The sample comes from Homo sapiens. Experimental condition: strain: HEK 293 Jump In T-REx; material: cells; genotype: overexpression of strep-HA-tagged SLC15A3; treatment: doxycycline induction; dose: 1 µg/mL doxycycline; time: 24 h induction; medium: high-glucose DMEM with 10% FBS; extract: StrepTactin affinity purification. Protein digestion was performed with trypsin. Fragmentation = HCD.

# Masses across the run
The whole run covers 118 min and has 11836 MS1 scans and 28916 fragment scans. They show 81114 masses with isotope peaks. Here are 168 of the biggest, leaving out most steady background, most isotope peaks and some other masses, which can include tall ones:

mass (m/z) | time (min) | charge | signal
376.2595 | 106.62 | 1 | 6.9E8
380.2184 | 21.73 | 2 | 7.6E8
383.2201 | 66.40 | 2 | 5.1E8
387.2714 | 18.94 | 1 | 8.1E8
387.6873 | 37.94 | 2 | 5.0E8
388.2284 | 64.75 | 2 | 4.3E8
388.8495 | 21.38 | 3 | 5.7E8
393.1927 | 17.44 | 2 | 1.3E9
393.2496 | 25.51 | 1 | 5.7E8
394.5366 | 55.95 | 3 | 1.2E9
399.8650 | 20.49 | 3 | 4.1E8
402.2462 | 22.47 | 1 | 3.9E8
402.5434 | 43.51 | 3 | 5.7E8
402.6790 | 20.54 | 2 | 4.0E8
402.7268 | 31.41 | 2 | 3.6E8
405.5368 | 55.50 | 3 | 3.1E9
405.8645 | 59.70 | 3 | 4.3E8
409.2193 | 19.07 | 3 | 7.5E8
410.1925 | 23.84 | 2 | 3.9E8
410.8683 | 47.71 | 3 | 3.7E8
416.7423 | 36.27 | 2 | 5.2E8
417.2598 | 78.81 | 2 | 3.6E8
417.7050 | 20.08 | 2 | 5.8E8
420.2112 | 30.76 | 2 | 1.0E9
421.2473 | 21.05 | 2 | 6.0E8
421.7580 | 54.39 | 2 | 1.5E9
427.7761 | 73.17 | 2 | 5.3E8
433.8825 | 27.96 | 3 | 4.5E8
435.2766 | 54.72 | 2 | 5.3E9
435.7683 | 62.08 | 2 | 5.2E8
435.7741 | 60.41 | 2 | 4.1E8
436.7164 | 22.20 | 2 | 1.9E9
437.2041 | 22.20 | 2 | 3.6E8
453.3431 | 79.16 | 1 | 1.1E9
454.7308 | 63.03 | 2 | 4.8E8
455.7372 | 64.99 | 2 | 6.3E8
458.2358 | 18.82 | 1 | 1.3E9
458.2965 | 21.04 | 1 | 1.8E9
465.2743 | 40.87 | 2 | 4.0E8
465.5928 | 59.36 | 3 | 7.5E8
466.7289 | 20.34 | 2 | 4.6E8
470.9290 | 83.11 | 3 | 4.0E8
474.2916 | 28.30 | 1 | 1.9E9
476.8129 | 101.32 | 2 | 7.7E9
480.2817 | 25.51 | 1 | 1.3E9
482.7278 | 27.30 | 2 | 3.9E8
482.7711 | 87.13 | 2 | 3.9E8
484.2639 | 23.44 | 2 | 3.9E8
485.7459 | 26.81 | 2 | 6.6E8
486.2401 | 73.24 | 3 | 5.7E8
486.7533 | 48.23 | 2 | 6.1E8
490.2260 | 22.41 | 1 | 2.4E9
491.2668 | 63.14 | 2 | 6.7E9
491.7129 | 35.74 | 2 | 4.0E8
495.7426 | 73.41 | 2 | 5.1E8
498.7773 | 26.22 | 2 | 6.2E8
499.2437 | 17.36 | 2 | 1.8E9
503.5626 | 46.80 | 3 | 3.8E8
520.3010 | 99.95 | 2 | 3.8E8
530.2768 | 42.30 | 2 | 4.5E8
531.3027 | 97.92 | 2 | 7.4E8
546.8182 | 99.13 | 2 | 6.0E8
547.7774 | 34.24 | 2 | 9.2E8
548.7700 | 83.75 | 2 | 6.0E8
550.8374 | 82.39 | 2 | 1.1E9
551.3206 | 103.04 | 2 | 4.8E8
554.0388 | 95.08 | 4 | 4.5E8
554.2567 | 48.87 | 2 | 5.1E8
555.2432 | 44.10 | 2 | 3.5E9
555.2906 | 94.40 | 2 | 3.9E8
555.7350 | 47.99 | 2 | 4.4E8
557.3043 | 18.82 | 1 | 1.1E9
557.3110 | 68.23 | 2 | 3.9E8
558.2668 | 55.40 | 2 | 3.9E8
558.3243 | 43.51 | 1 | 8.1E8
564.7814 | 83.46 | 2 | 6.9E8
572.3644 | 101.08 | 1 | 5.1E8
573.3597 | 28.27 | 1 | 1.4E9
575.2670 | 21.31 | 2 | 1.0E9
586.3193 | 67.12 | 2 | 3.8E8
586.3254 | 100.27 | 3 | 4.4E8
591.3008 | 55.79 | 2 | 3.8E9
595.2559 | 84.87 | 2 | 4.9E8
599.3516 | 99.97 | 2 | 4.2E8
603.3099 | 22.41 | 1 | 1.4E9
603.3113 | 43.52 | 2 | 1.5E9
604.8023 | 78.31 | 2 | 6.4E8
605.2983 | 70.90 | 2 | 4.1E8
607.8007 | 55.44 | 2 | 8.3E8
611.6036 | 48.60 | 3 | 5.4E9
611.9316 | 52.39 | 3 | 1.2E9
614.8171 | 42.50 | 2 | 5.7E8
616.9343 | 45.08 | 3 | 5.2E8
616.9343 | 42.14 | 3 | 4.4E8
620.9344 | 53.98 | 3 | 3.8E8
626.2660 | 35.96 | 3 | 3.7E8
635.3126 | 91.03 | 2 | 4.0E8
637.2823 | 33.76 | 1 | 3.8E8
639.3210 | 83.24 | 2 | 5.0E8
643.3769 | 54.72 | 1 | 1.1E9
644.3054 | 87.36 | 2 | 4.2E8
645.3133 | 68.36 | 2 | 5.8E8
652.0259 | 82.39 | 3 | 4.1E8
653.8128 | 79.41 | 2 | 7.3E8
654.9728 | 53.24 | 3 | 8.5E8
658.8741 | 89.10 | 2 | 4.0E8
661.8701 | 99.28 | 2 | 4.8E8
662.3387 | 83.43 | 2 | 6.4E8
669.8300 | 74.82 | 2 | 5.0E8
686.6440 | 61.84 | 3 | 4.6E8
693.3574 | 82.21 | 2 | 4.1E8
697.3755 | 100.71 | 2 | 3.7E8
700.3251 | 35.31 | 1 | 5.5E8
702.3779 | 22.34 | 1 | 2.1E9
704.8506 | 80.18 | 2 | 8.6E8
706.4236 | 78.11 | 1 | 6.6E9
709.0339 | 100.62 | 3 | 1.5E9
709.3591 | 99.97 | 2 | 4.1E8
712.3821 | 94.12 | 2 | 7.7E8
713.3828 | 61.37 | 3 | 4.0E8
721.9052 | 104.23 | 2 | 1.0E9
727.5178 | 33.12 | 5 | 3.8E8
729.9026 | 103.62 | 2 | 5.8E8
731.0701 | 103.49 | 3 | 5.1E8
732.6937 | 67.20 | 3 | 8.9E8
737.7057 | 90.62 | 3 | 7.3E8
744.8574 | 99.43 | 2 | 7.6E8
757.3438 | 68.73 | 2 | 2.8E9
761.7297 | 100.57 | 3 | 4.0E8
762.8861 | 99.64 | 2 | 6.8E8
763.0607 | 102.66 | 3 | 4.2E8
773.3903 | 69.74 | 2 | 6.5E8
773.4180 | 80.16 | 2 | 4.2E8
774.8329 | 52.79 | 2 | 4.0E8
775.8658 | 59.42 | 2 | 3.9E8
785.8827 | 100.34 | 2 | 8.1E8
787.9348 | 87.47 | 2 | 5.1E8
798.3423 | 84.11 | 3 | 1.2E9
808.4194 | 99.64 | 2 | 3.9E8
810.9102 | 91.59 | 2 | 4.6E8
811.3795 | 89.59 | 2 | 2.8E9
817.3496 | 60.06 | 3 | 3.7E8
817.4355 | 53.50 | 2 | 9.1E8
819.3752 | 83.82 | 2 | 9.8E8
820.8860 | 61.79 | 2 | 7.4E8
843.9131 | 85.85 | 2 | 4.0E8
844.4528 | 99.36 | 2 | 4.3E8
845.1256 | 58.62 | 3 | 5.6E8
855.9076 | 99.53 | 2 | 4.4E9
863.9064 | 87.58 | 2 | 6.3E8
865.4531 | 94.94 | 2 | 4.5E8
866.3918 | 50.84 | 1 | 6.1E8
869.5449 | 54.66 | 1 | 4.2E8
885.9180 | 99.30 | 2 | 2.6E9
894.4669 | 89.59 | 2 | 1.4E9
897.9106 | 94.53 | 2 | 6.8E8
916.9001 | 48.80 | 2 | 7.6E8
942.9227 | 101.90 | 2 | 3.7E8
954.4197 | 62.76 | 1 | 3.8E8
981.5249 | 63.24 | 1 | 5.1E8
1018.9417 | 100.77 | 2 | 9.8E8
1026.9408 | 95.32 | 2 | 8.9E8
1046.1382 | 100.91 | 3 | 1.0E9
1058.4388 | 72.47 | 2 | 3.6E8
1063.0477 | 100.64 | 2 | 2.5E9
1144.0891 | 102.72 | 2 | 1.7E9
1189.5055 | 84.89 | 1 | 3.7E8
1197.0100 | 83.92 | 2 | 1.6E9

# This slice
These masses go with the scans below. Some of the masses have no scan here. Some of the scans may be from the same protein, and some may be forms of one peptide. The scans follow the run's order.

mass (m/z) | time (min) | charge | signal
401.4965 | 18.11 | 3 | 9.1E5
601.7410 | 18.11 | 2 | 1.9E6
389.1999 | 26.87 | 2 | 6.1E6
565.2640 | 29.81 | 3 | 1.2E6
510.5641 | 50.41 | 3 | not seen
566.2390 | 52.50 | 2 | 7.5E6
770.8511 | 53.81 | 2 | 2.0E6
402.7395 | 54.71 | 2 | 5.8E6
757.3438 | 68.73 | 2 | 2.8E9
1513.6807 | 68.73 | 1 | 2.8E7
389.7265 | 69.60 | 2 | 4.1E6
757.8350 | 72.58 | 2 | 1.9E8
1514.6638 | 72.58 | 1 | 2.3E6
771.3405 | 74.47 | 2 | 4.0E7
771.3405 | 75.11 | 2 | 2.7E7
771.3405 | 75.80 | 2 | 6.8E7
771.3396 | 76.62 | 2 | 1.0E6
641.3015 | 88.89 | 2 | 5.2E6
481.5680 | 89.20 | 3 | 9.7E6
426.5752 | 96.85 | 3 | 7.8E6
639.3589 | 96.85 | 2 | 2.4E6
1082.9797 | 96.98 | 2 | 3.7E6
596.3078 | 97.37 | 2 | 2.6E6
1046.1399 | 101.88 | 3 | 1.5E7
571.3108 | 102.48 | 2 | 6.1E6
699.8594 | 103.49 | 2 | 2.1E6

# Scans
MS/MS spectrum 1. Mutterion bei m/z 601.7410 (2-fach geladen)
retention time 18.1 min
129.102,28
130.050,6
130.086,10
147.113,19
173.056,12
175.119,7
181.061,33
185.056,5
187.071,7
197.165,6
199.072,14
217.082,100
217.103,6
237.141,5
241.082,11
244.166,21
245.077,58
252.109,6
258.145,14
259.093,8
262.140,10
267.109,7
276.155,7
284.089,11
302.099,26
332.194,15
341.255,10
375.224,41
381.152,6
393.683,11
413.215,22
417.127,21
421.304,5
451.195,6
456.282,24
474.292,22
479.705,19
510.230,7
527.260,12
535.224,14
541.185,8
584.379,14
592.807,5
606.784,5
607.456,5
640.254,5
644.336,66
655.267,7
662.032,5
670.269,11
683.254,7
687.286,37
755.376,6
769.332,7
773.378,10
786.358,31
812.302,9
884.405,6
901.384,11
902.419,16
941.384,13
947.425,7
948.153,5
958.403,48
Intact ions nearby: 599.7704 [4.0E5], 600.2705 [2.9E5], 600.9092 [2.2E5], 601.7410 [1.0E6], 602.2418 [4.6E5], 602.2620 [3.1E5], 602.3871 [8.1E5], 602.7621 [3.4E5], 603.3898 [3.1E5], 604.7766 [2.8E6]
Ions assigned: [(147.11, "y1 +K"), (276.16, "y2 +E"), (413.22, "y3 +H"), (527.26, "y4 +N"), (687.29, "y5 +C[Carbamidomethyl]"), (786.36, "y6 +V"), (393.68, "y6^2"), (901.38, "y7 +D"), (451.20, "y7^2"), (958.40, "y8 +G"), (479.71, "y8^2"), (245.08, "b2 +DE"), (302.10, "b3 +G"), (417.13, "b4 +D"), (129.10, "y1-H2O"), (130.09, "y1-NH3"), (258.15, "y2-H2O"), (510.23, "y4-NH3"), (670.27, "y5-NH3"), (769.33, "y6-NH3"), (941.38, "y8-NH3"), (535.22, "y9-H2O^2"), (284.09, "b3-H2O"), (217.08, "a2"), (173.06, "internal GD"), (187.07, "internal EG"), (252.11, "internal NH"), (267.11, "internal HE"), (381.15, "internal NHE"), (541.19, "internal C[Carbamidomethyl]NHE")]
Putative IDs:
1) DEGDVC[Carbamidomethyl]NHEK (0.99)

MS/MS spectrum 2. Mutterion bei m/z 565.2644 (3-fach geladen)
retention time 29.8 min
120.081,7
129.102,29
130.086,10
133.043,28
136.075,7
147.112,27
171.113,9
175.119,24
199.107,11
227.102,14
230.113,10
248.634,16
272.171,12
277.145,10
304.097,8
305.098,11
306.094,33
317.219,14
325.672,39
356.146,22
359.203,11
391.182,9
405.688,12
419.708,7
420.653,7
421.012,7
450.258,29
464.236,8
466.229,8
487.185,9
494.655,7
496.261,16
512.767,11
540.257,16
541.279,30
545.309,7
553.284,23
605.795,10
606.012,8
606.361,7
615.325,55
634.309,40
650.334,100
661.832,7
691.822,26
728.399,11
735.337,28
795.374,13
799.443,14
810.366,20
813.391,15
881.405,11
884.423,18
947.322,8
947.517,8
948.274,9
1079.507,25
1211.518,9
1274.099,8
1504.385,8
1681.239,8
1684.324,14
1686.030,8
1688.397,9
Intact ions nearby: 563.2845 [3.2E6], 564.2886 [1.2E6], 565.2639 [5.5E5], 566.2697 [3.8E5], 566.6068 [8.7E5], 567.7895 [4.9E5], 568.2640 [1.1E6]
Ions assigned: [(175.12, "y1 +R"), (272.17, "y2 +P"), (359.20, "y3 +S"), (496.26, "y4 +H"), (248.63, "y4^2"), (553.28, "y5 +G"), (277.15, "y5^2"), (650.33, "y6 +P"), (325.67, "y6^2"), (810.37, "y7 +C[Carbamidomethyl]"), (405.69, "y7^2"), (881.41, "y8 +A"), (1079.51, "y10 +PT"), (540.26, "y10^2"), (884.42, "b8"), (466.23, "b4-H2O"), (795.37, "b7-H2O"), (356.15, "internal PEE"), (487.19, "internal PEEM"), (133.04, "immonium C(cam)")]
Putative IDs:
1) KPEEMPTAC[Carbamidomethyl]PGHSPR (0.99)

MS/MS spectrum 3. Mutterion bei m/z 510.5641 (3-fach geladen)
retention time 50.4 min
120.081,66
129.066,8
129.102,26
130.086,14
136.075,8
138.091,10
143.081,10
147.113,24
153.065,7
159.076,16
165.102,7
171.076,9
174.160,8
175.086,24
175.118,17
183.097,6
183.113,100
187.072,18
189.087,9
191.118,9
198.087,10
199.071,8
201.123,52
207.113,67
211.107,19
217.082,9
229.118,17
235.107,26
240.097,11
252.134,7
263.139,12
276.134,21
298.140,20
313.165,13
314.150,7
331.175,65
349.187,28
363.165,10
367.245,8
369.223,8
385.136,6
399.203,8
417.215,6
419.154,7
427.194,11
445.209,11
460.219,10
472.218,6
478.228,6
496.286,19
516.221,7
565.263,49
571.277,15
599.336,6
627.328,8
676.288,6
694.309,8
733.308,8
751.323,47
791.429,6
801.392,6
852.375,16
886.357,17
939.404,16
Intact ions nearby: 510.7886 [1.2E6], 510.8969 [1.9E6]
Ions assigned: [(147.11, "y1 +K"), (349.19, "y2 +W[Oxidation]"), (478.23, "y3 +E"), (565.26, "y4 +S"), (694.31, "y5 +E"), (751.32, "y6 +G"), (852.38, "y7 +T"), (939.40, "y8 +S"), (229.12, "b2 +EV"), (129.10, "y1-H2O"), (130.09, "y1-NH3"), (331.18, "y2-H2O"), (460.22, "y3-H2O"), (676.29, "y5-H2O"), (733.31, "y6-H2O"), (211.11, "b2-H2O"), (298.14, "b3-H2O"), (445.21, "b4-H2O"), (201.12, "a2"), (363.17, "internal SFQ"), (419.15, "internal SEW[Oxidation]"), (120.08, "immonium F")]
Putative IDs:
1) EVSFQSTGESEW[Oxidation]K (0.90)

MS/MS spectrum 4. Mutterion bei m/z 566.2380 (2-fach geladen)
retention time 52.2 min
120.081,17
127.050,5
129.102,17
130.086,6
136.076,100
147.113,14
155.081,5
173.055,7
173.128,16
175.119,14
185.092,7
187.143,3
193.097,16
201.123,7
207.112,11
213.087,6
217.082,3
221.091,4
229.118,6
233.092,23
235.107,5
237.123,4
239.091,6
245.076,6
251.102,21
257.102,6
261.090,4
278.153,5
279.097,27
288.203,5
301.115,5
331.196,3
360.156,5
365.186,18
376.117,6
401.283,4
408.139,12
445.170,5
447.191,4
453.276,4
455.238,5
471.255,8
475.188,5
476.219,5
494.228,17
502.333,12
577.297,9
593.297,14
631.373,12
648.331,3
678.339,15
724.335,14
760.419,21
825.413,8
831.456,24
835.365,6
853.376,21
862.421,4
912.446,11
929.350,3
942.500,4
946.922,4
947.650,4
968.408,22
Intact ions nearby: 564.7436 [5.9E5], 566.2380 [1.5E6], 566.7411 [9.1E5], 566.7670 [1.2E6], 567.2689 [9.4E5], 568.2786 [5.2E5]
Ions assigned: [(147.11, "y1 +K"), (278.15, "y2 +M"), (365.19, "y3 +S"), (494.23, "y4 +E"), (593.30, "y5 +V"), (724.34, "y6 +M"), (853.38, "y7 +E"), (968.41, "y8 +D"), (279.10, "b2 +YD"), (408.14, "b3 +E"), (129.10, "y1-H2O"), (130.09, "y1-NH3"), (476.22, "y4-H2O"), (835.37, "y7-H2O"), (261.09, "b2-H2O"), (251.10, "a2"), (201.12, "internal VE-CO"), (217.08, "internal ES"), (229.12, "internal VE"), (245.08, "internal DE"), (360.16, "internal EMV"), (376.12, "internal DEM"), (447.19, "internal MVES"), (475.19, "internal DEMV"), (136.08, "immonium Y")]
Putative IDs:
1) YDEMVESMK (0.99)

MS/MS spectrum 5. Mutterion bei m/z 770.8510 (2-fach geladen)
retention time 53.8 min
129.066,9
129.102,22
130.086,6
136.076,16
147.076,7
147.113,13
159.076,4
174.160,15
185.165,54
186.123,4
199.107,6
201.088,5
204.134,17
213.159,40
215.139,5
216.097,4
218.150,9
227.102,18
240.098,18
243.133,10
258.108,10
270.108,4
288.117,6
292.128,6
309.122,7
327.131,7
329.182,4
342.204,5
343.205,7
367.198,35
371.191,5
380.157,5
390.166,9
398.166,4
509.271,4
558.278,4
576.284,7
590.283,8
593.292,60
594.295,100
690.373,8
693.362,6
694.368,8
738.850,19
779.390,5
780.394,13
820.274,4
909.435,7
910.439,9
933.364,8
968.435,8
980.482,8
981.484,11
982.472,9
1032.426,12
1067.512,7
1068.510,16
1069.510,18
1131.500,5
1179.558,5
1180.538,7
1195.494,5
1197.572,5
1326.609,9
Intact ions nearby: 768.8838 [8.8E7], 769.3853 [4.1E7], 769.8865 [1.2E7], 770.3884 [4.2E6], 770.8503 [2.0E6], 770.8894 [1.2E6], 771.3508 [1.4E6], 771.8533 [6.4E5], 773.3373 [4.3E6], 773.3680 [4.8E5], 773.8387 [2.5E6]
Ions assigned: [(147.11, "y1 +K"), (218.15, "y2 +A"), (509.27, "y4 +YQ"), (820.27, "b6"), (933.36, "b7 +L"), (1032.43, "b8 +V"), (1195.49, "b9 +Y"), (129.10, "y1-H2O"), (130.09, "y1-NH3"), (329.18, "y3-NH3"), (968.44, "b8-CH4SO"), (1131.50, "b9-CH4SO"), (738.85, "p-CH4SO^2"), (136.08, "immonium Y")]
Putative IDs:
1) [Acetyl]-M[Oxidation]DDREDLVYQAK (0.85)

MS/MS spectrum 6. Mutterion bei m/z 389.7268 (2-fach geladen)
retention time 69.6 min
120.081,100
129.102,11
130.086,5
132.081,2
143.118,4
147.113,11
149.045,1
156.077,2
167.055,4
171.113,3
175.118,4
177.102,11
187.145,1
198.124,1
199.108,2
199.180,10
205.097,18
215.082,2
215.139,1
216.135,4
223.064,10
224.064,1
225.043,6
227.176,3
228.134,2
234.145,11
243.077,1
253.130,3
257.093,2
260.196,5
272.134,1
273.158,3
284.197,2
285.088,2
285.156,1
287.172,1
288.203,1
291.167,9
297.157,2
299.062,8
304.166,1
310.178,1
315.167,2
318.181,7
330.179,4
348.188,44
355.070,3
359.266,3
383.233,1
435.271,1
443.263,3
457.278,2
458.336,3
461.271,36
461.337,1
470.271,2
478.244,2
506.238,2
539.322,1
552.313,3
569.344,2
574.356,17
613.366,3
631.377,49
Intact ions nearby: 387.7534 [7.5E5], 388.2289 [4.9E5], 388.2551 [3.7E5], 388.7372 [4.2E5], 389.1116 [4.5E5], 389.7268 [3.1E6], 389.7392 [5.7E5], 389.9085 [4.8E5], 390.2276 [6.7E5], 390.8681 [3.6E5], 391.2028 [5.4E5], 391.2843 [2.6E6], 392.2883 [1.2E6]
Ions assigned: [(147.11, "y1 +K"), (234.15, "y2 +S"), (291.17, "y3 +G"), (348.19, "y4 +G"), (461.27, "y5 +L"), (574.36, "y6 +L"), (631.38, "y7 +G"), (205.10, "b2 +FG"), (318.18, "b3 +L"), (129.10, "y1-H2O"), (130.09, "y1-NH3"), (216.14, "y2-H2O"), (273.16, "y3-H2O"), (330.18, "y4-H2O"), (443.26, "y5-H2O"), (613.37, "y7-H2O"), (470.27, "b5-H2O"), (177.10, "a2"), (143.12, "internal GL-CO"), (171.11, "internal GL"), (199.18, "internal LL-CO"), (227.18, "internal LL"), (228.13, "internal LGG"), (284.20, "internal GLL"), (315.17, "internal LGGS"), (120.08, "immonium F")]
Putative IDs:
1) FGLLGGSK (0.99)

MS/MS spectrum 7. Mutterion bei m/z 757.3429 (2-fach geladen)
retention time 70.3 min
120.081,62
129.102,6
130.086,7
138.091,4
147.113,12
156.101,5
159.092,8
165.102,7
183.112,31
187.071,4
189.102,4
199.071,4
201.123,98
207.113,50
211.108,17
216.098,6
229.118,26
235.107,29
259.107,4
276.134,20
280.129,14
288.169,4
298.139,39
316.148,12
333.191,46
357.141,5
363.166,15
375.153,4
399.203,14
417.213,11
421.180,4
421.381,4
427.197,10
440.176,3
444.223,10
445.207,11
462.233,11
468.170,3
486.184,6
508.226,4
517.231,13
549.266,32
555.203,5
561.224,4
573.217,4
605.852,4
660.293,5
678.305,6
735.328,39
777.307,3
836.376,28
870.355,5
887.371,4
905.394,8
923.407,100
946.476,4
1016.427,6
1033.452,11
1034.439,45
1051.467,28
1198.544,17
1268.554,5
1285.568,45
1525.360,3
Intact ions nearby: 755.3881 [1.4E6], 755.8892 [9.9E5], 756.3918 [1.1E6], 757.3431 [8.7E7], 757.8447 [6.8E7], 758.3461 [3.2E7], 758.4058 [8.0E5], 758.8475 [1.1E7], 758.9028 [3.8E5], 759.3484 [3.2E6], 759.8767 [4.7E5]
Compared with scan 3, this peptide measures about 16.00 Da lighter. The peaks in common include scan 3's b2 and y1. Shifted by that mass: that scan's y2 to 333.19, y3 to 462.23, y4 to 549.27, y6 to 735.33, y8 to 923.41.
Ions assigned: [(147.11, "y1 +K"), (333.19, "y2 +W"), (462.23, "y3 +E"), (549.27, "y4 +S"), (735.33, "y6 +GE"), (923.41, "y8 +ST"), (1051.47, "y9 +Q"), (1198.54, "y10 +F"), (1285.57, "y11 +S"), (229.12, "b2 +EV"), (316.15, "b3 +S"), (678.31, "b6 +FQS"), (836.38, "b8 +TG"), (129.10, "y1-H2O"), (130.09, "y1-NH3"), (444.22, "y3-H2O"), (905.39, "y8-H2O"), (1033.45, "y9-H2O"), (517.23, "y9-H2O^2"), (211.11, "b2-H2O"), (298.14, "b3-H2O"), (445.21, "b4-H2O"), (660.29, "b6-H2O"), (1034.44, "b10-H2O"), (201.12, "a2"), (187.07, "internal GE"), (207.11, "internal SF-CO"), (216.10, "internal QS"), (235.11, "internal SF"), (276.13, "internal FQ"), (363.17, "internal SFQ"), (375.15, "internal STGE"), (120.08, "immonium F"), (159.09, "immonium W")]
Putative IDs:
1) EVSFQSTGESEWK (0.99)

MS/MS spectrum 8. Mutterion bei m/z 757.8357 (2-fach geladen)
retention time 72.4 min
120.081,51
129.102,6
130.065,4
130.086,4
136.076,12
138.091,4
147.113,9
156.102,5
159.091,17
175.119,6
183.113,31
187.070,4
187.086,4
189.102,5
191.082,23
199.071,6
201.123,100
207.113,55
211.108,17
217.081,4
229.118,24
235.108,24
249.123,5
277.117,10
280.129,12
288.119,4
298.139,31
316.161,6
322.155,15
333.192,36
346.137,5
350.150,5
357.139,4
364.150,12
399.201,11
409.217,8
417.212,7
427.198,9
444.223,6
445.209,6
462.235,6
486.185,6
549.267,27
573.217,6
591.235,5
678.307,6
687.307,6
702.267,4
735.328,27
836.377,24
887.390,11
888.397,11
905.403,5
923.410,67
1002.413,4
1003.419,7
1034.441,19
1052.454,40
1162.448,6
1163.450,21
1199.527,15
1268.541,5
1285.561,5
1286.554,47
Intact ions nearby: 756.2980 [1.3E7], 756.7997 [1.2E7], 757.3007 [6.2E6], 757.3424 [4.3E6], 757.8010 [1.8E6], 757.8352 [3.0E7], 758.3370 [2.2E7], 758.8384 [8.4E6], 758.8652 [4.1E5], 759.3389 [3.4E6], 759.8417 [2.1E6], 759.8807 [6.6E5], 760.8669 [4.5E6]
Relative to scan 7, the neutral mass is about 0.99 Da heavier. Shared peaks include scan 7's b2, y1, y2, y3, y4, y6 and y8. Shifted by that mass: scan 7's y9 to 1052.45, y10 to 1199.53, y11 to 1286.55.
Ions assigned: [(147.11, "y1 +K"), (333.19, "y2 +W"), (462.24, "y3 +E"), (549.27, "y4 +S"), (678.31, "y5 +E"), (735.33, "y6 +G"), (836.38, "y7 +T"), (923.41, "y8 +S"), (1052.45, "y9 +Q[Deamidated]"), (1199.53, "y10 +F"), (1286.55, "y11 +S"), (229.12, "b2 +EV"), (129.10, "y1-H2O"), (130.09, "y1-NH3"), (444.22, "y3-H2O"), (905.40, "y8-H2O"), (1034.44, "y9-H2O"), (1268.54, "y11-H2O"), (211.11, "b2-H2O"), (298.14, "b3-H2O"), (445.21, "b4-H2O"), (201.12, "a2"), (187.07, "internal GE"), (199.07, "internal Q[Deamidated]S-H2O"), (207.11, "internal SF-CO"), (217.08, "internal Q[Deamidated]S"), (235.11, "internal SF"), (249.12, "internal FQ[Deamidated]-CO"), (277.12, "internal FQ[Deamidated]"), (288.12, "internal TGE"), (346.14, "internal SFQ[Deamidated]-H2O"), (364.15, "internal SFQ[Deamidated]"), (120.08, "immonium F"), (159.09, "immonium W")]
Putative IDs:
1) EVSFQ[Deamidated]STGESEWK (0.99)

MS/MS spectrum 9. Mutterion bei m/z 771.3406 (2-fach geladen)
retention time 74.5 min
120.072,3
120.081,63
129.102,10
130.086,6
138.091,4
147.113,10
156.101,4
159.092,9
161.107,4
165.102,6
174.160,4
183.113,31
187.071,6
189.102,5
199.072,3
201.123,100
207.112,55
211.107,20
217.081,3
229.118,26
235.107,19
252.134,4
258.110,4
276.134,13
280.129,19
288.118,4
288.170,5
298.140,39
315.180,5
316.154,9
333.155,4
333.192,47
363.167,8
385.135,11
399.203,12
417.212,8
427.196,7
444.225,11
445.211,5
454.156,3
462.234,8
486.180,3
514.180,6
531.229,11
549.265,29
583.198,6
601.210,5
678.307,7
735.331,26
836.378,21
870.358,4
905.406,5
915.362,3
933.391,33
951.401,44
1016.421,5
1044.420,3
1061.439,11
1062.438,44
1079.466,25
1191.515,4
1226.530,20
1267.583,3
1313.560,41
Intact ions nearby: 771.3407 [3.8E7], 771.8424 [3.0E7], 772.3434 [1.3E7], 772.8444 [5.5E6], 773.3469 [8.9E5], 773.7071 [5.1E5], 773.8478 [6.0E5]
Against scan 7, the neutral mass is about 28.00 Da heavier. The peaks in common include scan 7's b2, y1, y2, y3, y4 and y6. Shifted by that mass: that scan's y8 to 951.40, y9 to 1079.47, y10 to 1226.53, y11 to 1313.56.
Ions assigned: [(147.11, "y1 +K"), (333.19, "y2 +W"), (462.23, "y3 +E"), (549.27, "y4 +S"), (678.31, "y5 +E"), (735.33, "y6 +G"), (836.38, "y7 +T"), (951.40, "y8 +S[Formyl]"), (1079.47, "y9 +Q"), (1226.53, "y10 +F"), (1313.56, "y11 +S"), (229.12, "b2 +EV"), (129.10, "y1-H2O"), (130.09, "y1-NH3"), (315.18, "y2-H2O"), (444.23, "y3-H2O"), (933.39, "y8-H2O"), (531.23, "y9-H2O^2"), (211.11, "b2-H2O"), (298.14, "b3-H2O"), (445.21, "b4-H2O"), (1062.44, "b10-H2O"), (201.12, "a2"), (187.07, "internal GE"), (199.07, "internal S[Formyl]T-H2O"), (207.11, "internal SF-CO"), (217.08, "internal S[Formyl]T"), (235.11, "internal SF"), (276.13, "internal FQ"), (288.12, "internal TGE"), (363.17, "internal SFQ"), (120.08, "immonium F"), (159.09, "immonium W")]
Putative IDs:
1) EVSFQS[Formyl]TGESEWK (0.90)

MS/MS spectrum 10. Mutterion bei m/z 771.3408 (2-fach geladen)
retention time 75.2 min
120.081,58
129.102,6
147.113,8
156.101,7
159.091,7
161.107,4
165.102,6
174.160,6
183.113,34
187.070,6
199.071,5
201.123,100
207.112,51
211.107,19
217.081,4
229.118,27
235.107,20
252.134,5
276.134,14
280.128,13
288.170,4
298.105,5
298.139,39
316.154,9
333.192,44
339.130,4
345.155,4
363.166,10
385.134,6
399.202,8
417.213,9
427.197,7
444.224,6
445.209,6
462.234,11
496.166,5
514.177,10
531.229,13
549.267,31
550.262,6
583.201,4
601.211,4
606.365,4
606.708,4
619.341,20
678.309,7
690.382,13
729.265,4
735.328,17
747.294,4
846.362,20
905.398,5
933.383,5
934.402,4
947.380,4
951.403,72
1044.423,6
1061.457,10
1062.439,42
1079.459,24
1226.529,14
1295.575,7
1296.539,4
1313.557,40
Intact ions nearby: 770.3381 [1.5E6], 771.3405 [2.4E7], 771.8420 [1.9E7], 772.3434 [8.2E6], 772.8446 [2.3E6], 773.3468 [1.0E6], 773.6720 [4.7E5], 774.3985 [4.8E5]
The same precursor as scan 9. A modification may sit on another residue here, which would move the fragments between the two sites. Shared peaks include scan 9's y2, y3, y4, y6, y8, y9, y10 and y11.
Ions assigned: [(147.11, "y1 +K"), (333.19, "y2 +W"), (462.23, "y3 +E"), (549.27, "y4 +S"), (735.33, "y6 +GE"), (951.40, "y8 +ST[Formyl]"), (1079.46, "y9 +Q"), (1226.53, "y10 +F"), (1313.56, "y11 +S"), (229.12, "b2 +EV"), (678.31, "b6"), (129.10, "y1-H2O"), (444.22, "y3-H2O"), (1061.46, "y9-H2O"), (531.23, "y9-H2O^2"), (1296.54, "y11-NH3"), (211.11, "b2-H2O"), (298.14, "b3-H2O"), (445.21, "b4-H2O"), (846.36, "b8-H2O"), (1062.44, "b10-H2O"), (201.12, "a2"), (187.07, "internal T[Formyl]G"), (199.07, "internal ST[Formyl]-H2O"), (207.11, "internal SF-CO"), (217.08, "internal ST[Formyl]"), (235.11, "internal SF"), (276.13, "internal FQ"), (345.16, "internal SFQ-H2O"), (363.17, "internal SFQ"), (120.08, "immonium F"), (159.09, "immonium W")]
Putative IDs:
1) EVSFQST[Formyl]GESEWK (0.55)
2) EVSFQS[Formyl]TGESEWK (0.35)
These differ only in where the modification sits.

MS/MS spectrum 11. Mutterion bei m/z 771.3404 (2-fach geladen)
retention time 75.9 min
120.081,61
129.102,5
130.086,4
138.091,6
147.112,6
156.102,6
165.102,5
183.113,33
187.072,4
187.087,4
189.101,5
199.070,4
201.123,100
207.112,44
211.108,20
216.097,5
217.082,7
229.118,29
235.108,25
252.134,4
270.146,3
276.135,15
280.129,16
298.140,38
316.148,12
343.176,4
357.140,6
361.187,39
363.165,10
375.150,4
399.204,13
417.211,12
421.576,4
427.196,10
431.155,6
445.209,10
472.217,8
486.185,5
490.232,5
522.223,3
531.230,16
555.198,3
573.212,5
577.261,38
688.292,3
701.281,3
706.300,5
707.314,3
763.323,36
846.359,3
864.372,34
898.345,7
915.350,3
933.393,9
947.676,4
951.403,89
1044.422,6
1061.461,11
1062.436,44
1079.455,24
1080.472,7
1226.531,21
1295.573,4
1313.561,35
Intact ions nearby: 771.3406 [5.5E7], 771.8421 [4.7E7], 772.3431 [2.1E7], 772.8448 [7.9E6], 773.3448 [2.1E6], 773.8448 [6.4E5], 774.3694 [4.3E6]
Ions assigned: nothing assigned
Putative IDs: unassigned

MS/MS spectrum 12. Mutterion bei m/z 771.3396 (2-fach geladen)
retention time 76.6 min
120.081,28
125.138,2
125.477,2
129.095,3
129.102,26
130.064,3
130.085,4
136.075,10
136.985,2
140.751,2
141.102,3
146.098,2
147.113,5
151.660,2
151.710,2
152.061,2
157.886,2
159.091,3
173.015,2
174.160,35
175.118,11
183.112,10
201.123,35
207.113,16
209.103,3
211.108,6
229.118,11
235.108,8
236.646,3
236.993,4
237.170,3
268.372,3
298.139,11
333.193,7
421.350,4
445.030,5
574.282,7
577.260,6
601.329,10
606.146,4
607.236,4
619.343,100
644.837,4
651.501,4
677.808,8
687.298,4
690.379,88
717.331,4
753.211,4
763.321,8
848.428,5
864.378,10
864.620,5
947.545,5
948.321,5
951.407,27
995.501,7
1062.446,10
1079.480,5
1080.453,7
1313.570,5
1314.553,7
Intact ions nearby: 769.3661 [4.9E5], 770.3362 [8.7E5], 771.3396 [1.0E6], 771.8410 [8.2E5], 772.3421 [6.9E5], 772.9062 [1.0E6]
The same precursor as scan 9, but 2 min later. A modification may sit on another residue here, which would move the fragments between the two sites. The peaks in common include that scan's b2, y1, y2, y8, y9 and y11.
Ions assigned: [(147.11, "y1 +K"), (333.19, "y2 +W"), (577.26, "y4 +S[Formyl]E"), (763.32, "y6 +GE"), (864.38, "y7 +T"), (951.41, "y8 +S"), (1079.48, "y9 +Q"), (1313.57, "y11 +SF"), (229.12, "b2 +EV"), (1080.45, "b10"), (129.10, "y1-H2O"), (130.09, "y1-NH3"), (211.11, "b2-H2O"), (298.14, "b3-H2O"), (1062.45, "b10-H2O"), (201.12, "a2"), (120.08, "immonium F"), (159.09, "immonium W")]
Putative IDs:
1) EVSFQSTGES[Formyl]EWK (0.75)

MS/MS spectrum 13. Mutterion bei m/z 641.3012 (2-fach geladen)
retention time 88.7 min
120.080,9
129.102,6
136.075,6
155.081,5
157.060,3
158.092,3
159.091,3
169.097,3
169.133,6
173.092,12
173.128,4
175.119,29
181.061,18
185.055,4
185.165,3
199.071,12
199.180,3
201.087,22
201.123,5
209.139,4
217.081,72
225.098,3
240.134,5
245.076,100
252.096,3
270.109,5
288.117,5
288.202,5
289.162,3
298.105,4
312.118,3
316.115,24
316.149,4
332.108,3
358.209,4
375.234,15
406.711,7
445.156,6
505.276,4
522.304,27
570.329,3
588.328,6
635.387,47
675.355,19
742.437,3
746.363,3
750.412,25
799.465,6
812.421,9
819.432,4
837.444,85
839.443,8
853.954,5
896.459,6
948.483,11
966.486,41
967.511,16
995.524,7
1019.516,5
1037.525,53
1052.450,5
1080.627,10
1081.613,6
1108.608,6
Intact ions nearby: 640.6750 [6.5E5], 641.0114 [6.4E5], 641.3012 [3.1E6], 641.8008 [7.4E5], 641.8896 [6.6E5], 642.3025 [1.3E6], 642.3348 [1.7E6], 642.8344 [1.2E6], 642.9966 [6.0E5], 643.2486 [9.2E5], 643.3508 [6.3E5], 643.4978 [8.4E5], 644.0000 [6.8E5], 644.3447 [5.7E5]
Ions assigned: [(175.12, "y1 +R"), (288.20, "y2 +I"), (375.23, "y3 +S"), (522.30, "y4 +F"), (635.39, "y5 +I"), (750.41, "y6 +D"), (837.44, "y7 +S"), (966.49, "y8 +E"), (1037.53, "y9 +A"), (245.08, "b2 +DE"), (316.12, "b3 +A"), (445.16, "b4 +E"), (158.09, "y1-NH3"), (358.21, "y3-NH3"), (505.28, "y4-NH3"), (819.43, "y7-H2O"), (948.48, "y8-H2O"), (1019.52, "y9-H2O"), (298.11, "b3-H2O"), (217.08, "a2"), (288.12, "a3"), (173.09, "internal EA-CO"), (173.13, "internal SI-CO"), (201.09, "internal EA"), (201.12, "internal SI"), (316.15, "internal SDI"), (332.11, "internal ESD"), (120.08, "immonium F")]
Putative IDs:
1) DEAESDIFSIR (0.99)

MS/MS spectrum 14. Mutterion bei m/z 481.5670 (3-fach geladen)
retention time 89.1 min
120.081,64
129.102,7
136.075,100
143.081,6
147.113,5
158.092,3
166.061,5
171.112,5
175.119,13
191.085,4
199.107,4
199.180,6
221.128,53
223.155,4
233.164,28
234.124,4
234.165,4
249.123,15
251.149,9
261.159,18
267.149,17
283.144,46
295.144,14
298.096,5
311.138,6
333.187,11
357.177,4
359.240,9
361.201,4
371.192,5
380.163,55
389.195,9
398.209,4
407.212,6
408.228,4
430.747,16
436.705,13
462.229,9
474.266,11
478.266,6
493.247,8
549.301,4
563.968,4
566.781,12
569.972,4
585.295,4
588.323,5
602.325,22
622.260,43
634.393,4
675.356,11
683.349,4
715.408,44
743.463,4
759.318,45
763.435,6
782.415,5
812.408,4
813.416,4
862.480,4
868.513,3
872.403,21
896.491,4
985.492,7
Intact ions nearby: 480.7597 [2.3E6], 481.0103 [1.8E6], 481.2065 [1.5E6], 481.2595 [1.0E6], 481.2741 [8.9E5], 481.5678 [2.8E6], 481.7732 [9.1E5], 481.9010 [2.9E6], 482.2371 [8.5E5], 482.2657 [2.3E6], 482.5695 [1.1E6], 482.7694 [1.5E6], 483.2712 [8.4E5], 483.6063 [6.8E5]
Ions assigned: [(175.12, "y1 +R"), (333.19, "y3 +GT"), (462.23, "y4 +E"), (622.26, "y5 +C[Carbamidomethyl]"), (759.32, "y6 +H"), (380.16, "y6^2"), (872.40, "y7 +I"), (436.71, "y7^2"), (985.49, "y8 +L"), (493.25, "y8^2"), (566.78, "y9^2 +F"), (311.14, "b2 +YF"), (158.09, "y1-NH3"), (283.14, "a2"), (223.16, "internal IH-CO"), (233.16, "internal FL-CO"), (251.15, "internal IH"), (261.16, "internal FL"), (267.15, "internal FF-CO"), (295.14, "internal FF"), (298.10, "internal HC[Carbamidomethyl]"), (408.23, "internal FFL"), (120.08, "immonium F"), (136.08, "immonium Y")]
Putative IDs:
1) YFFLIHC[Carbamidomethyl]EGTR (0.99)
Further peaks fit a co-eluting peptide: TFLQDLAR, 2+, precursor 482.27. Ions: b2 249.12, y3 359.24, y4 474.27, y5 602.33, y6 715.41, y7 862.48

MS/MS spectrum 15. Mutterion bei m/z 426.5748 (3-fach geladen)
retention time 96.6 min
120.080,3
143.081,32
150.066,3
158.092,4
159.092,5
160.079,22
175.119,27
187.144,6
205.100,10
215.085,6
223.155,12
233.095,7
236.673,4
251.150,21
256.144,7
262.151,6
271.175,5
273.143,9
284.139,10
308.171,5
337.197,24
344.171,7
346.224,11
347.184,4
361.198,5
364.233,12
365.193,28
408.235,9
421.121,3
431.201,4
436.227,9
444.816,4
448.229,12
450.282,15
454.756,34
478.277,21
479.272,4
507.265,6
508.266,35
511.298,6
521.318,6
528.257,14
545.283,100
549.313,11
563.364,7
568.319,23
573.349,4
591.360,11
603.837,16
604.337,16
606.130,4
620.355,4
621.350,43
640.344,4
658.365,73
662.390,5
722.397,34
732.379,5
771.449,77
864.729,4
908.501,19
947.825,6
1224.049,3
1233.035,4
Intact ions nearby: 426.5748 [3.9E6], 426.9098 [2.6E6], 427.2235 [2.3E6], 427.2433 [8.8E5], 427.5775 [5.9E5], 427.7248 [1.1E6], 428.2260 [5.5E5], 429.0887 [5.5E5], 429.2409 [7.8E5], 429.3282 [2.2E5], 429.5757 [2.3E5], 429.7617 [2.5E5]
Ions assigned: [(175.12, "y1 +R"), (262.15, "y2 +S"), (448.23, "y3 +W"), (545.28, "y4 +P"), (273.14, "y4^2"), (658.37, "y5 +L"), (771.45, "y6 +L"), (908.50, "y7 +H"), (454.76, "y7^2"), (511.30, "y8^2 +L"), (568.32, "y10^2 +GG"), (603.84, "y11^2 +A"), (143.08, "b2 +AA"), (507.27, "b6"), (620.36, "b7 +L"), (158.09, "y1-NH3"), (431.20, "y3-NH3"), (528.26, "y4-NH3"), (479.27, "a6"), (223.16, "internal LH-CO"), (251.15, "internal LH"), (256.14, "internal PW-CO"), (284.14, "internal PW"), (308.17, "internal GLH"), (364.23, "internal LHL"), (365.19, "internal GGLH"), (159.09, "immonium W"), (604.34, "y11^2 M+1")]
Putative IDs:
1) AAGGLHLLPWSR (0.99)

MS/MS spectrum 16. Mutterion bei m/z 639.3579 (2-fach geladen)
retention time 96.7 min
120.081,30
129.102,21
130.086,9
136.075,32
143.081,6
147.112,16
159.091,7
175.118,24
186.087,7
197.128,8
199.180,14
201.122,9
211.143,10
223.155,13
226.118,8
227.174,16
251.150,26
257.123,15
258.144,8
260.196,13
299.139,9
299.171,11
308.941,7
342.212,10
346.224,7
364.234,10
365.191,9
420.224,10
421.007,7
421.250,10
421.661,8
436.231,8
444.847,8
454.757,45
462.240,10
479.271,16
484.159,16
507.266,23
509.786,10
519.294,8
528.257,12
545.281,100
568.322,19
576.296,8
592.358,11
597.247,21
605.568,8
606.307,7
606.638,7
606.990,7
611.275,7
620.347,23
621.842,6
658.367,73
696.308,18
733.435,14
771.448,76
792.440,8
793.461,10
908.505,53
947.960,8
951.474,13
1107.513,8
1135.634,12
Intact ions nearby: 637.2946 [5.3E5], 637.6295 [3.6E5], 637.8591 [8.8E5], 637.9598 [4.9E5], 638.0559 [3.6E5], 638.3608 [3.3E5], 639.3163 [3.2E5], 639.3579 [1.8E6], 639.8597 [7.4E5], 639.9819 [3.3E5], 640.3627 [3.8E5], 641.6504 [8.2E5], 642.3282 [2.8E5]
The same neutral mass as scan 15, in a different charge state and at about the same time. The peaks in common include that scan's b7, y1, y4, y5, y6, y7, y7^2 and y10^2.
Ions assigned: [(175.12, "y1 +R"), (545.28, "y4 +PWS"), (658.37, "y5 +L"), (771.45, "y6 +L"), (908.51, "y7 +H"), (454.76, "y7^2"), (1135.63, "y10 +GGL"), (568.32, "y10^2"), (143.08, "b2 +AA"), (257.12, "b4 +GG"), (507.27, "b6 +LH"), (620.35, "b7 +L"), (733.44, "b8 +L"), (528.26, "y4-NH3"), (479.27, "a6"), (592.36, "a7"), (186.09, "internal AGG"), (199.18, "internal LL-CO"), (211.14, "internal LP"), (223.16, "internal LH-CO"), (227.17, "internal LL"), (251.15, "internal LH"), (299.17, "internal AGGL"), (364.23, "internal LHL"), (365.19, "internal GGLH"), (159.09, "immonium W")]
Putative IDs:
1) AAGGLHLLPWSR (0.99)
Further peaks fit a co-eluting peptide: HDC[Carbamidomethyl]ALVISGDSLEVC[Carbamidomethyl]LK, 3+, precursor 639.31. Ions: y1 147.11, y2 260.20, y3 420.22, b4 484.16, y4 519.29, b5 597.25, b6 696.31

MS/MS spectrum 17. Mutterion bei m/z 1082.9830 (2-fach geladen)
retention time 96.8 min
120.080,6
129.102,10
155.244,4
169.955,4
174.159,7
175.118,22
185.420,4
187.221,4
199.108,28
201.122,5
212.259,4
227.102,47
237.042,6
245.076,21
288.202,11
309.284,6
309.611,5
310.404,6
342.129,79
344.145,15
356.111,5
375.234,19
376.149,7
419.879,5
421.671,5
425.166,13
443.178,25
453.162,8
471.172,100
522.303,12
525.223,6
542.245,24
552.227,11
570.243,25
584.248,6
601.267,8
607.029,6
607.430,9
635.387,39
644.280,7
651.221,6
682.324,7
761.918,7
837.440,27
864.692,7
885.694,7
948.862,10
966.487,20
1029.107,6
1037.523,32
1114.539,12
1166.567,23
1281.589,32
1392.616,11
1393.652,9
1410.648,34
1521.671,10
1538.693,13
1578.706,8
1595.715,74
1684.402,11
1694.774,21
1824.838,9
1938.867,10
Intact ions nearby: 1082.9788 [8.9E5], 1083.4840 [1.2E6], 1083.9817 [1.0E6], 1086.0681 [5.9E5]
Relative to scan 13, this peptide measures about 883.36 Da heavier. The peaks in common include scan 13's y1, y2, y3, y4, y5, y7, y8 and y9.
Ions assigned: [(175.12, "y1 +R"), (288.20, "y2 +I"), (375.23, "y3 +S"), (522.30, "y4 +F"), (635.39, "y5 +I"), (837.44, "y7 +SD"), (966.49, "y8 +E"), (1037.52, "y9 +A"), (1166.57, "y10 +E"), (1281.59, "y11 +D"), (1410.65, "y12 +E"), (1538.69, "y13 +Q"), (1595.72, "y14 +G"), (1694.77, "y15 +V"), (1938.87, "y17 +DE"), (227.10, "b2 +PE"), (342.13, "b3 +D"), (471.17, "b4 +E"), (570.24, "b5 +V"), (1392.62, "y12-H2O"), (1521.67, "y13-NH3"), (453.16, "b4-H2O"), (552.23, "b5-H2O"), (199.11, "a2"), (443.18, "a4"), (542.25, "a5"), (201.12, "internal SI"), (245.08, "internal ED"), (344.15, "internal DEV"), (120.08, "immonium F")]
Putative IDs:
1) PEDEVGQEDEAESDIFSIR (0.99)

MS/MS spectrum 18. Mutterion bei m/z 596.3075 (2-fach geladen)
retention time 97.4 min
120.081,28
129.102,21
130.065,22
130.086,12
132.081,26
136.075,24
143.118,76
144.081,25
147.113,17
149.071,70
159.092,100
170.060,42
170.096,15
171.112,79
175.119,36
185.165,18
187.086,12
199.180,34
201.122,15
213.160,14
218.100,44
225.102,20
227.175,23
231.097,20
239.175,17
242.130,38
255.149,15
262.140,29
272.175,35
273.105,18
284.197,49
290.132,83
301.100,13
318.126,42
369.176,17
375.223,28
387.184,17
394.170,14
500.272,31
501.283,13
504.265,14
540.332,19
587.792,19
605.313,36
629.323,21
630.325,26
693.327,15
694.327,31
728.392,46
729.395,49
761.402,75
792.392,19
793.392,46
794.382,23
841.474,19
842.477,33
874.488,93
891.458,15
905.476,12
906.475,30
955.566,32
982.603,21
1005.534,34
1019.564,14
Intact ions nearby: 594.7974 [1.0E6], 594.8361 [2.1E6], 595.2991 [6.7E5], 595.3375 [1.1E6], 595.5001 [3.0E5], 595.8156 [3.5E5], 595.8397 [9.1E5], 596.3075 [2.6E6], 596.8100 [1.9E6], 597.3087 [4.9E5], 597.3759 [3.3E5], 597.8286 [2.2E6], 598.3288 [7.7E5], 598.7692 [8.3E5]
Ions assigned: [(147.11, "y1 +K"), (262.14, "y2 +D"), (375.22, "y3 +I"), (504.27, "y4 +E"), (605.31, "y5 +T"), (761.40, "y7 +GV"), (874.49, "y8 +I"), (1005.53, "y9 +M"), (318.13, "b2 +WM"), (129.10, "y1-H2O"), (130.09, "y1-NH3"), (290.13, "a2"), (587.79, "p-NH3^2"), (387.18, "internal GVTE"), (159.09, "immonium W")]
Putative IDs:
1) WMIGVTEIDK (0.99)

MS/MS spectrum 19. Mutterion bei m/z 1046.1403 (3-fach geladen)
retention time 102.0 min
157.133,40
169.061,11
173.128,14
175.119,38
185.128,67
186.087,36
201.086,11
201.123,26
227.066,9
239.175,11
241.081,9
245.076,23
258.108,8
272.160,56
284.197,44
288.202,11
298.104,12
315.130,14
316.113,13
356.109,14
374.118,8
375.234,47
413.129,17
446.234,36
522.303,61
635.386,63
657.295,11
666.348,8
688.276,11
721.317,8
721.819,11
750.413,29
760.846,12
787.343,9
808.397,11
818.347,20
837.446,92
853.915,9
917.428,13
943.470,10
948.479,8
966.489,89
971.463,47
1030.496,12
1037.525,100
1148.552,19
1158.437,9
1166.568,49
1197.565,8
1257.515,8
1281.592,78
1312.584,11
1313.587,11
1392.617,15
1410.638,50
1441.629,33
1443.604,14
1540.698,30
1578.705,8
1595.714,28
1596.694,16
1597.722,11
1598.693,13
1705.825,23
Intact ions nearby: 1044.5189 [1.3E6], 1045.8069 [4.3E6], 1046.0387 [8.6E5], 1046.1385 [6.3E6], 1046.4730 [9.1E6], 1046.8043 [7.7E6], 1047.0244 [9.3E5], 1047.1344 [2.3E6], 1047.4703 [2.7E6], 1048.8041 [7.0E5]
Against scan 17, this peptide measures about 971.45 Da heavier. Shared peaks include scan 17's y5, y7, y8, y9, y10, y11, y12 and y14. Shifted by that mass: that scan's b3 to 1313.59 (b11 here).
Ions assigned: [(175.12, "y1 +R"), (288.20, "y2 +I"), (375.23, "y3 +S"), (522.30, "y4 +F"), (635.39, "y5 +I"), (750.41, "y6 +D"), (837.45, "y7 +S"), (966.49, "y8 +E"), (1037.53, "y9 +A"), (1166.57, "y10 +E"), (1281.59, "y11 +D"), (1410.64, "y12 +E"), (1595.71, "y14 +GQ"), (185.13, "b2 +AL"), (284.20, "b3 +V"), (1313.59, "b11"), (657.30, "b11^2"), (721.82, "b12^2 +E"), (948.48, "y8-H2O"), (1148.55, "y10-H2O"), (1392.62, "y12-H2O"), (760.85, "y13-H2O^2"), (157.13, "a2"), (173.13, "internal SI-CO"), (186.09, "internal GQ"), (201.09, "internal EA"), (201.12, "internal SI"), (227.07, "internal ED-H2O"), (245.08, "internal ED"), (258.11, "internal QE"), (298.10, "internal DEA-H2O"), (315.13, "internal GQE"), (316.11, "internal DEA"), (356.11, "internal EDE-H2O"), (374.12, "internal EDE")]
Putative IDs:
1) ALVLDC[Carbamidomethyl]HYPEDEVGQEDEAESDIFSIR (0.99)

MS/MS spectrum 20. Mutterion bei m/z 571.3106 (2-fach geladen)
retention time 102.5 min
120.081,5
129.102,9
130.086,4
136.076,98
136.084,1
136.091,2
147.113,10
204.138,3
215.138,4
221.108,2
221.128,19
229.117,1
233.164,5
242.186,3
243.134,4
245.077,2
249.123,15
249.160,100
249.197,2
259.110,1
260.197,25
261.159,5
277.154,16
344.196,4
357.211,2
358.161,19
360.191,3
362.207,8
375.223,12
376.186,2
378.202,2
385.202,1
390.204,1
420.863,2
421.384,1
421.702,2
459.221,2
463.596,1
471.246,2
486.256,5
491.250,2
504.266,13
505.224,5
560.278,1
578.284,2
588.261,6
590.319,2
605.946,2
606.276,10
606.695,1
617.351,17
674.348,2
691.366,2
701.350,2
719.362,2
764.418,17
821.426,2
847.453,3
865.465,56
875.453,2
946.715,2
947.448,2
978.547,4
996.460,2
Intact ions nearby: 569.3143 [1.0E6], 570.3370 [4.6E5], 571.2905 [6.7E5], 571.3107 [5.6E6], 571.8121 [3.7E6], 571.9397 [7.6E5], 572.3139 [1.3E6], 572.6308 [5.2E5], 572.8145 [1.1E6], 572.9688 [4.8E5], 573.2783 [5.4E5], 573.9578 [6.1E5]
Ions assigned: [(147.11, "y1 +K"), (260.20, "y2 +L"), (375.22, "y3 +D"), (504.27, "y4 +E"), (617.35, "y5 +L"), (764.42, "y6 +F"), (865.47, "y7 +T"), (978.55, "y8 +I"), (277.15, "b2 +YI"), (378.20, "b3 +T"), (129.10, "y1-H2O"), (130.09, "y1-NH3"), (242.19, "y2-H2O"), (357.21, "y3-H2O"), (486.26, "y4-H2O"), (847.45, "y7-H2O"), (360.19, "b3-H2O"), (249.16, "a2"), (215.14, "internal IT"), (221.13, "internal TF-CO"), (229.12, "internal DL"), (233.16, "internal FL-CO"), (243.13, "internal LE"), (245.08, "internal ED"), (249.12, "internal TF"), (261.16, "internal FL"), (344.20, "internal ITF-H2O"), (358.16, "internal LED"), (362.21, "internal ITF"), (390.20, "internal FLE"), (471.25, "internal LEDL"), (491.25, "internal TFLE"), (120.08, "immonium F"), (136.08, "immonium Y")]
Putative IDs:
1) YITFLEDLK (0.99)

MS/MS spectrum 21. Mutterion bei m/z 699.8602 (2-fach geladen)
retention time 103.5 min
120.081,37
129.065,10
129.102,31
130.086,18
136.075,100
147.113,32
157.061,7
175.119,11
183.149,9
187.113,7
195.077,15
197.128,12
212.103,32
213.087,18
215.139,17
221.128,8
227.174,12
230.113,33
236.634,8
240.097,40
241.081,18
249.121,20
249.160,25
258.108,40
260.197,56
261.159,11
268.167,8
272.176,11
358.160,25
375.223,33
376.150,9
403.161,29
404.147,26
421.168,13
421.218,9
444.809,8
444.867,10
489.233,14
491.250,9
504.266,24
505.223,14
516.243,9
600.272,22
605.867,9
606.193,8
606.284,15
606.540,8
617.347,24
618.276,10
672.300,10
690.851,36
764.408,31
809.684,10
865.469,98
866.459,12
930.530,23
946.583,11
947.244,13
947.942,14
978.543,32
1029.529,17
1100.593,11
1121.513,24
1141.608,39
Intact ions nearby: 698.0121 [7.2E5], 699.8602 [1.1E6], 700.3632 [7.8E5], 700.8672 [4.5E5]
Against scan 20, this peptide measures about 257.10 Da heavier. Recurring here: scan 20's y1, y2, y3, y4, y5, y6, y7 and y8.
Ions assigned: [(147.11, "y1 +K"), (260.20, "y2 +L"), (375.22, "y3 +D"), (504.27, "y4 +E"), (617.35, "y5 +L"), (764.41, "y6 +F"), (865.47, "y7 +T"), (978.54, "y8 +I"), (1141.61, "y9 +Y"), (258.11, "b2 +QE"), (421.17, "b3 +Y"), (129.10, "y1-H2O"), (130.09, "y1-NH3"), (240.10, "b2-H2O"), (241.08, "b2-NH3"), (403.16, "b3-H2O"), (404.15, "b3-NH3"), (516.24, "b4-H2O"), (618.28, "b5-NH3"), (1121.51, "b9-H2O"), (230.11, "a2"), (690.85, "p-H2O^2"), (197.13, "internal IT-H2O"), (215.14, "internal IT"), (221.13, "internal TF-CO"), (249.12, "internal TF"), (261.16, "internal FL"), (358.16, "internal LED"), (491.25, "internal TFLE"), (120.08, "immonium F"), (136.08, "immonium Y")]
Putative IDs:
1) QEYITFLEDLK (0.99)

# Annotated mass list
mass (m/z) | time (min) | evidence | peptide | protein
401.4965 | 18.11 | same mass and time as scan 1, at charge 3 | DEGDVC[Carbamidomethyl]NHEK | MICU1
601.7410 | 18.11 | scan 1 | DEGDVC[Carbamidomethyl]NHEK | MICU1
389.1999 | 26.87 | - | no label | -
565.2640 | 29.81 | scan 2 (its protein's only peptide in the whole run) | KPEEMPTAC[Carbamidomethyl]PGHSPR | SMARCAL1 (rests on one peptide)
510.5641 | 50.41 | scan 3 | EVSFQSTGESEW[Oxidation]K | C1QBP
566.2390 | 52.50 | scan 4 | YDEMVESMK | YWHAE
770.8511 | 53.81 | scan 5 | [Acetyl]-M[Oxidation]DDREDLVYQAK | YWHAE
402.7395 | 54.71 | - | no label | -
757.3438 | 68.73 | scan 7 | EVSFQSTGESEWK | C1QBP
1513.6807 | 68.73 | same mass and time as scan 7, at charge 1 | EVSFQSTGESEWK | C1QBP
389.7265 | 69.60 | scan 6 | FGLLGGSK | AGPAT4
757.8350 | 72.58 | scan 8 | EVSFQ[Deamidated]STGESEWK | C1QBP
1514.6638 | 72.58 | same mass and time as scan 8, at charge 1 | EVSFQ[Deamidated]STGESEWK | C1QBP
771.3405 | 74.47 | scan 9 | EVSFQS[Formyl]TGESEWK | C1QBP
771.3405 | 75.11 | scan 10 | EVSFQST[Formyl]GESEWK (site uncertain) | C1QBP
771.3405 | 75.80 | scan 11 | no label | -
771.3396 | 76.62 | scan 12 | EVSFQSTGES[Formyl]EWK (uncertain) | C1QBP, if the peptide is right
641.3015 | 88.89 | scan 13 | DEAESDIFSIR | C1QBP
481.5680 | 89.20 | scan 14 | YFFLIHC[Carbamidomethyl]EGTR | AGPAT4
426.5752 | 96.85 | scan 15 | AAGGLHLLPWSR | KIAA2013
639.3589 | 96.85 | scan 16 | AAGGLHLLPWSR | KIAA2013
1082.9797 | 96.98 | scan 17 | PEDEVGQEDEAESDIFSIR | C1QBP
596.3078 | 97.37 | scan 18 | WMIGVTEIDK | AGPAT4
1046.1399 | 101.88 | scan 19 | ALVLDC[Carbamidomethyl]HYPEDEVGQEDEAESDIFSIR | C1QBP
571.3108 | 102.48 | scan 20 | YITFLEDLK | C1QBP
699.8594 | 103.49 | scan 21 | QEYITFLEDLK | C1QBP

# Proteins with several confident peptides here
- Scans 3, 7, 8, 9, 10, 13, 17, 19, 20 and 21: 6 peptides of Complement component 1 Q subcomponent-binding protein, mitochondrial (C1QBP, Q07021). These scans cover residues 181-220 and 266-276 of its 282 residues. Scan 12 may belong here too.
- Scans 4 and 5: 2 peptides of 14-3-3 protein epsilon (YWHAE, P62258). These scans cover residues 1-12 and 20-28 of its 255 residues.
- Scans 6, 14 and 18: 3 peptides of 1-acyl-sn-glycerol-3-phosphate acyltransferase delta (AGPAT4, Q9NRZ5). These scans cover residues 112-119, 169-179 and 354-363 of its 378 residues.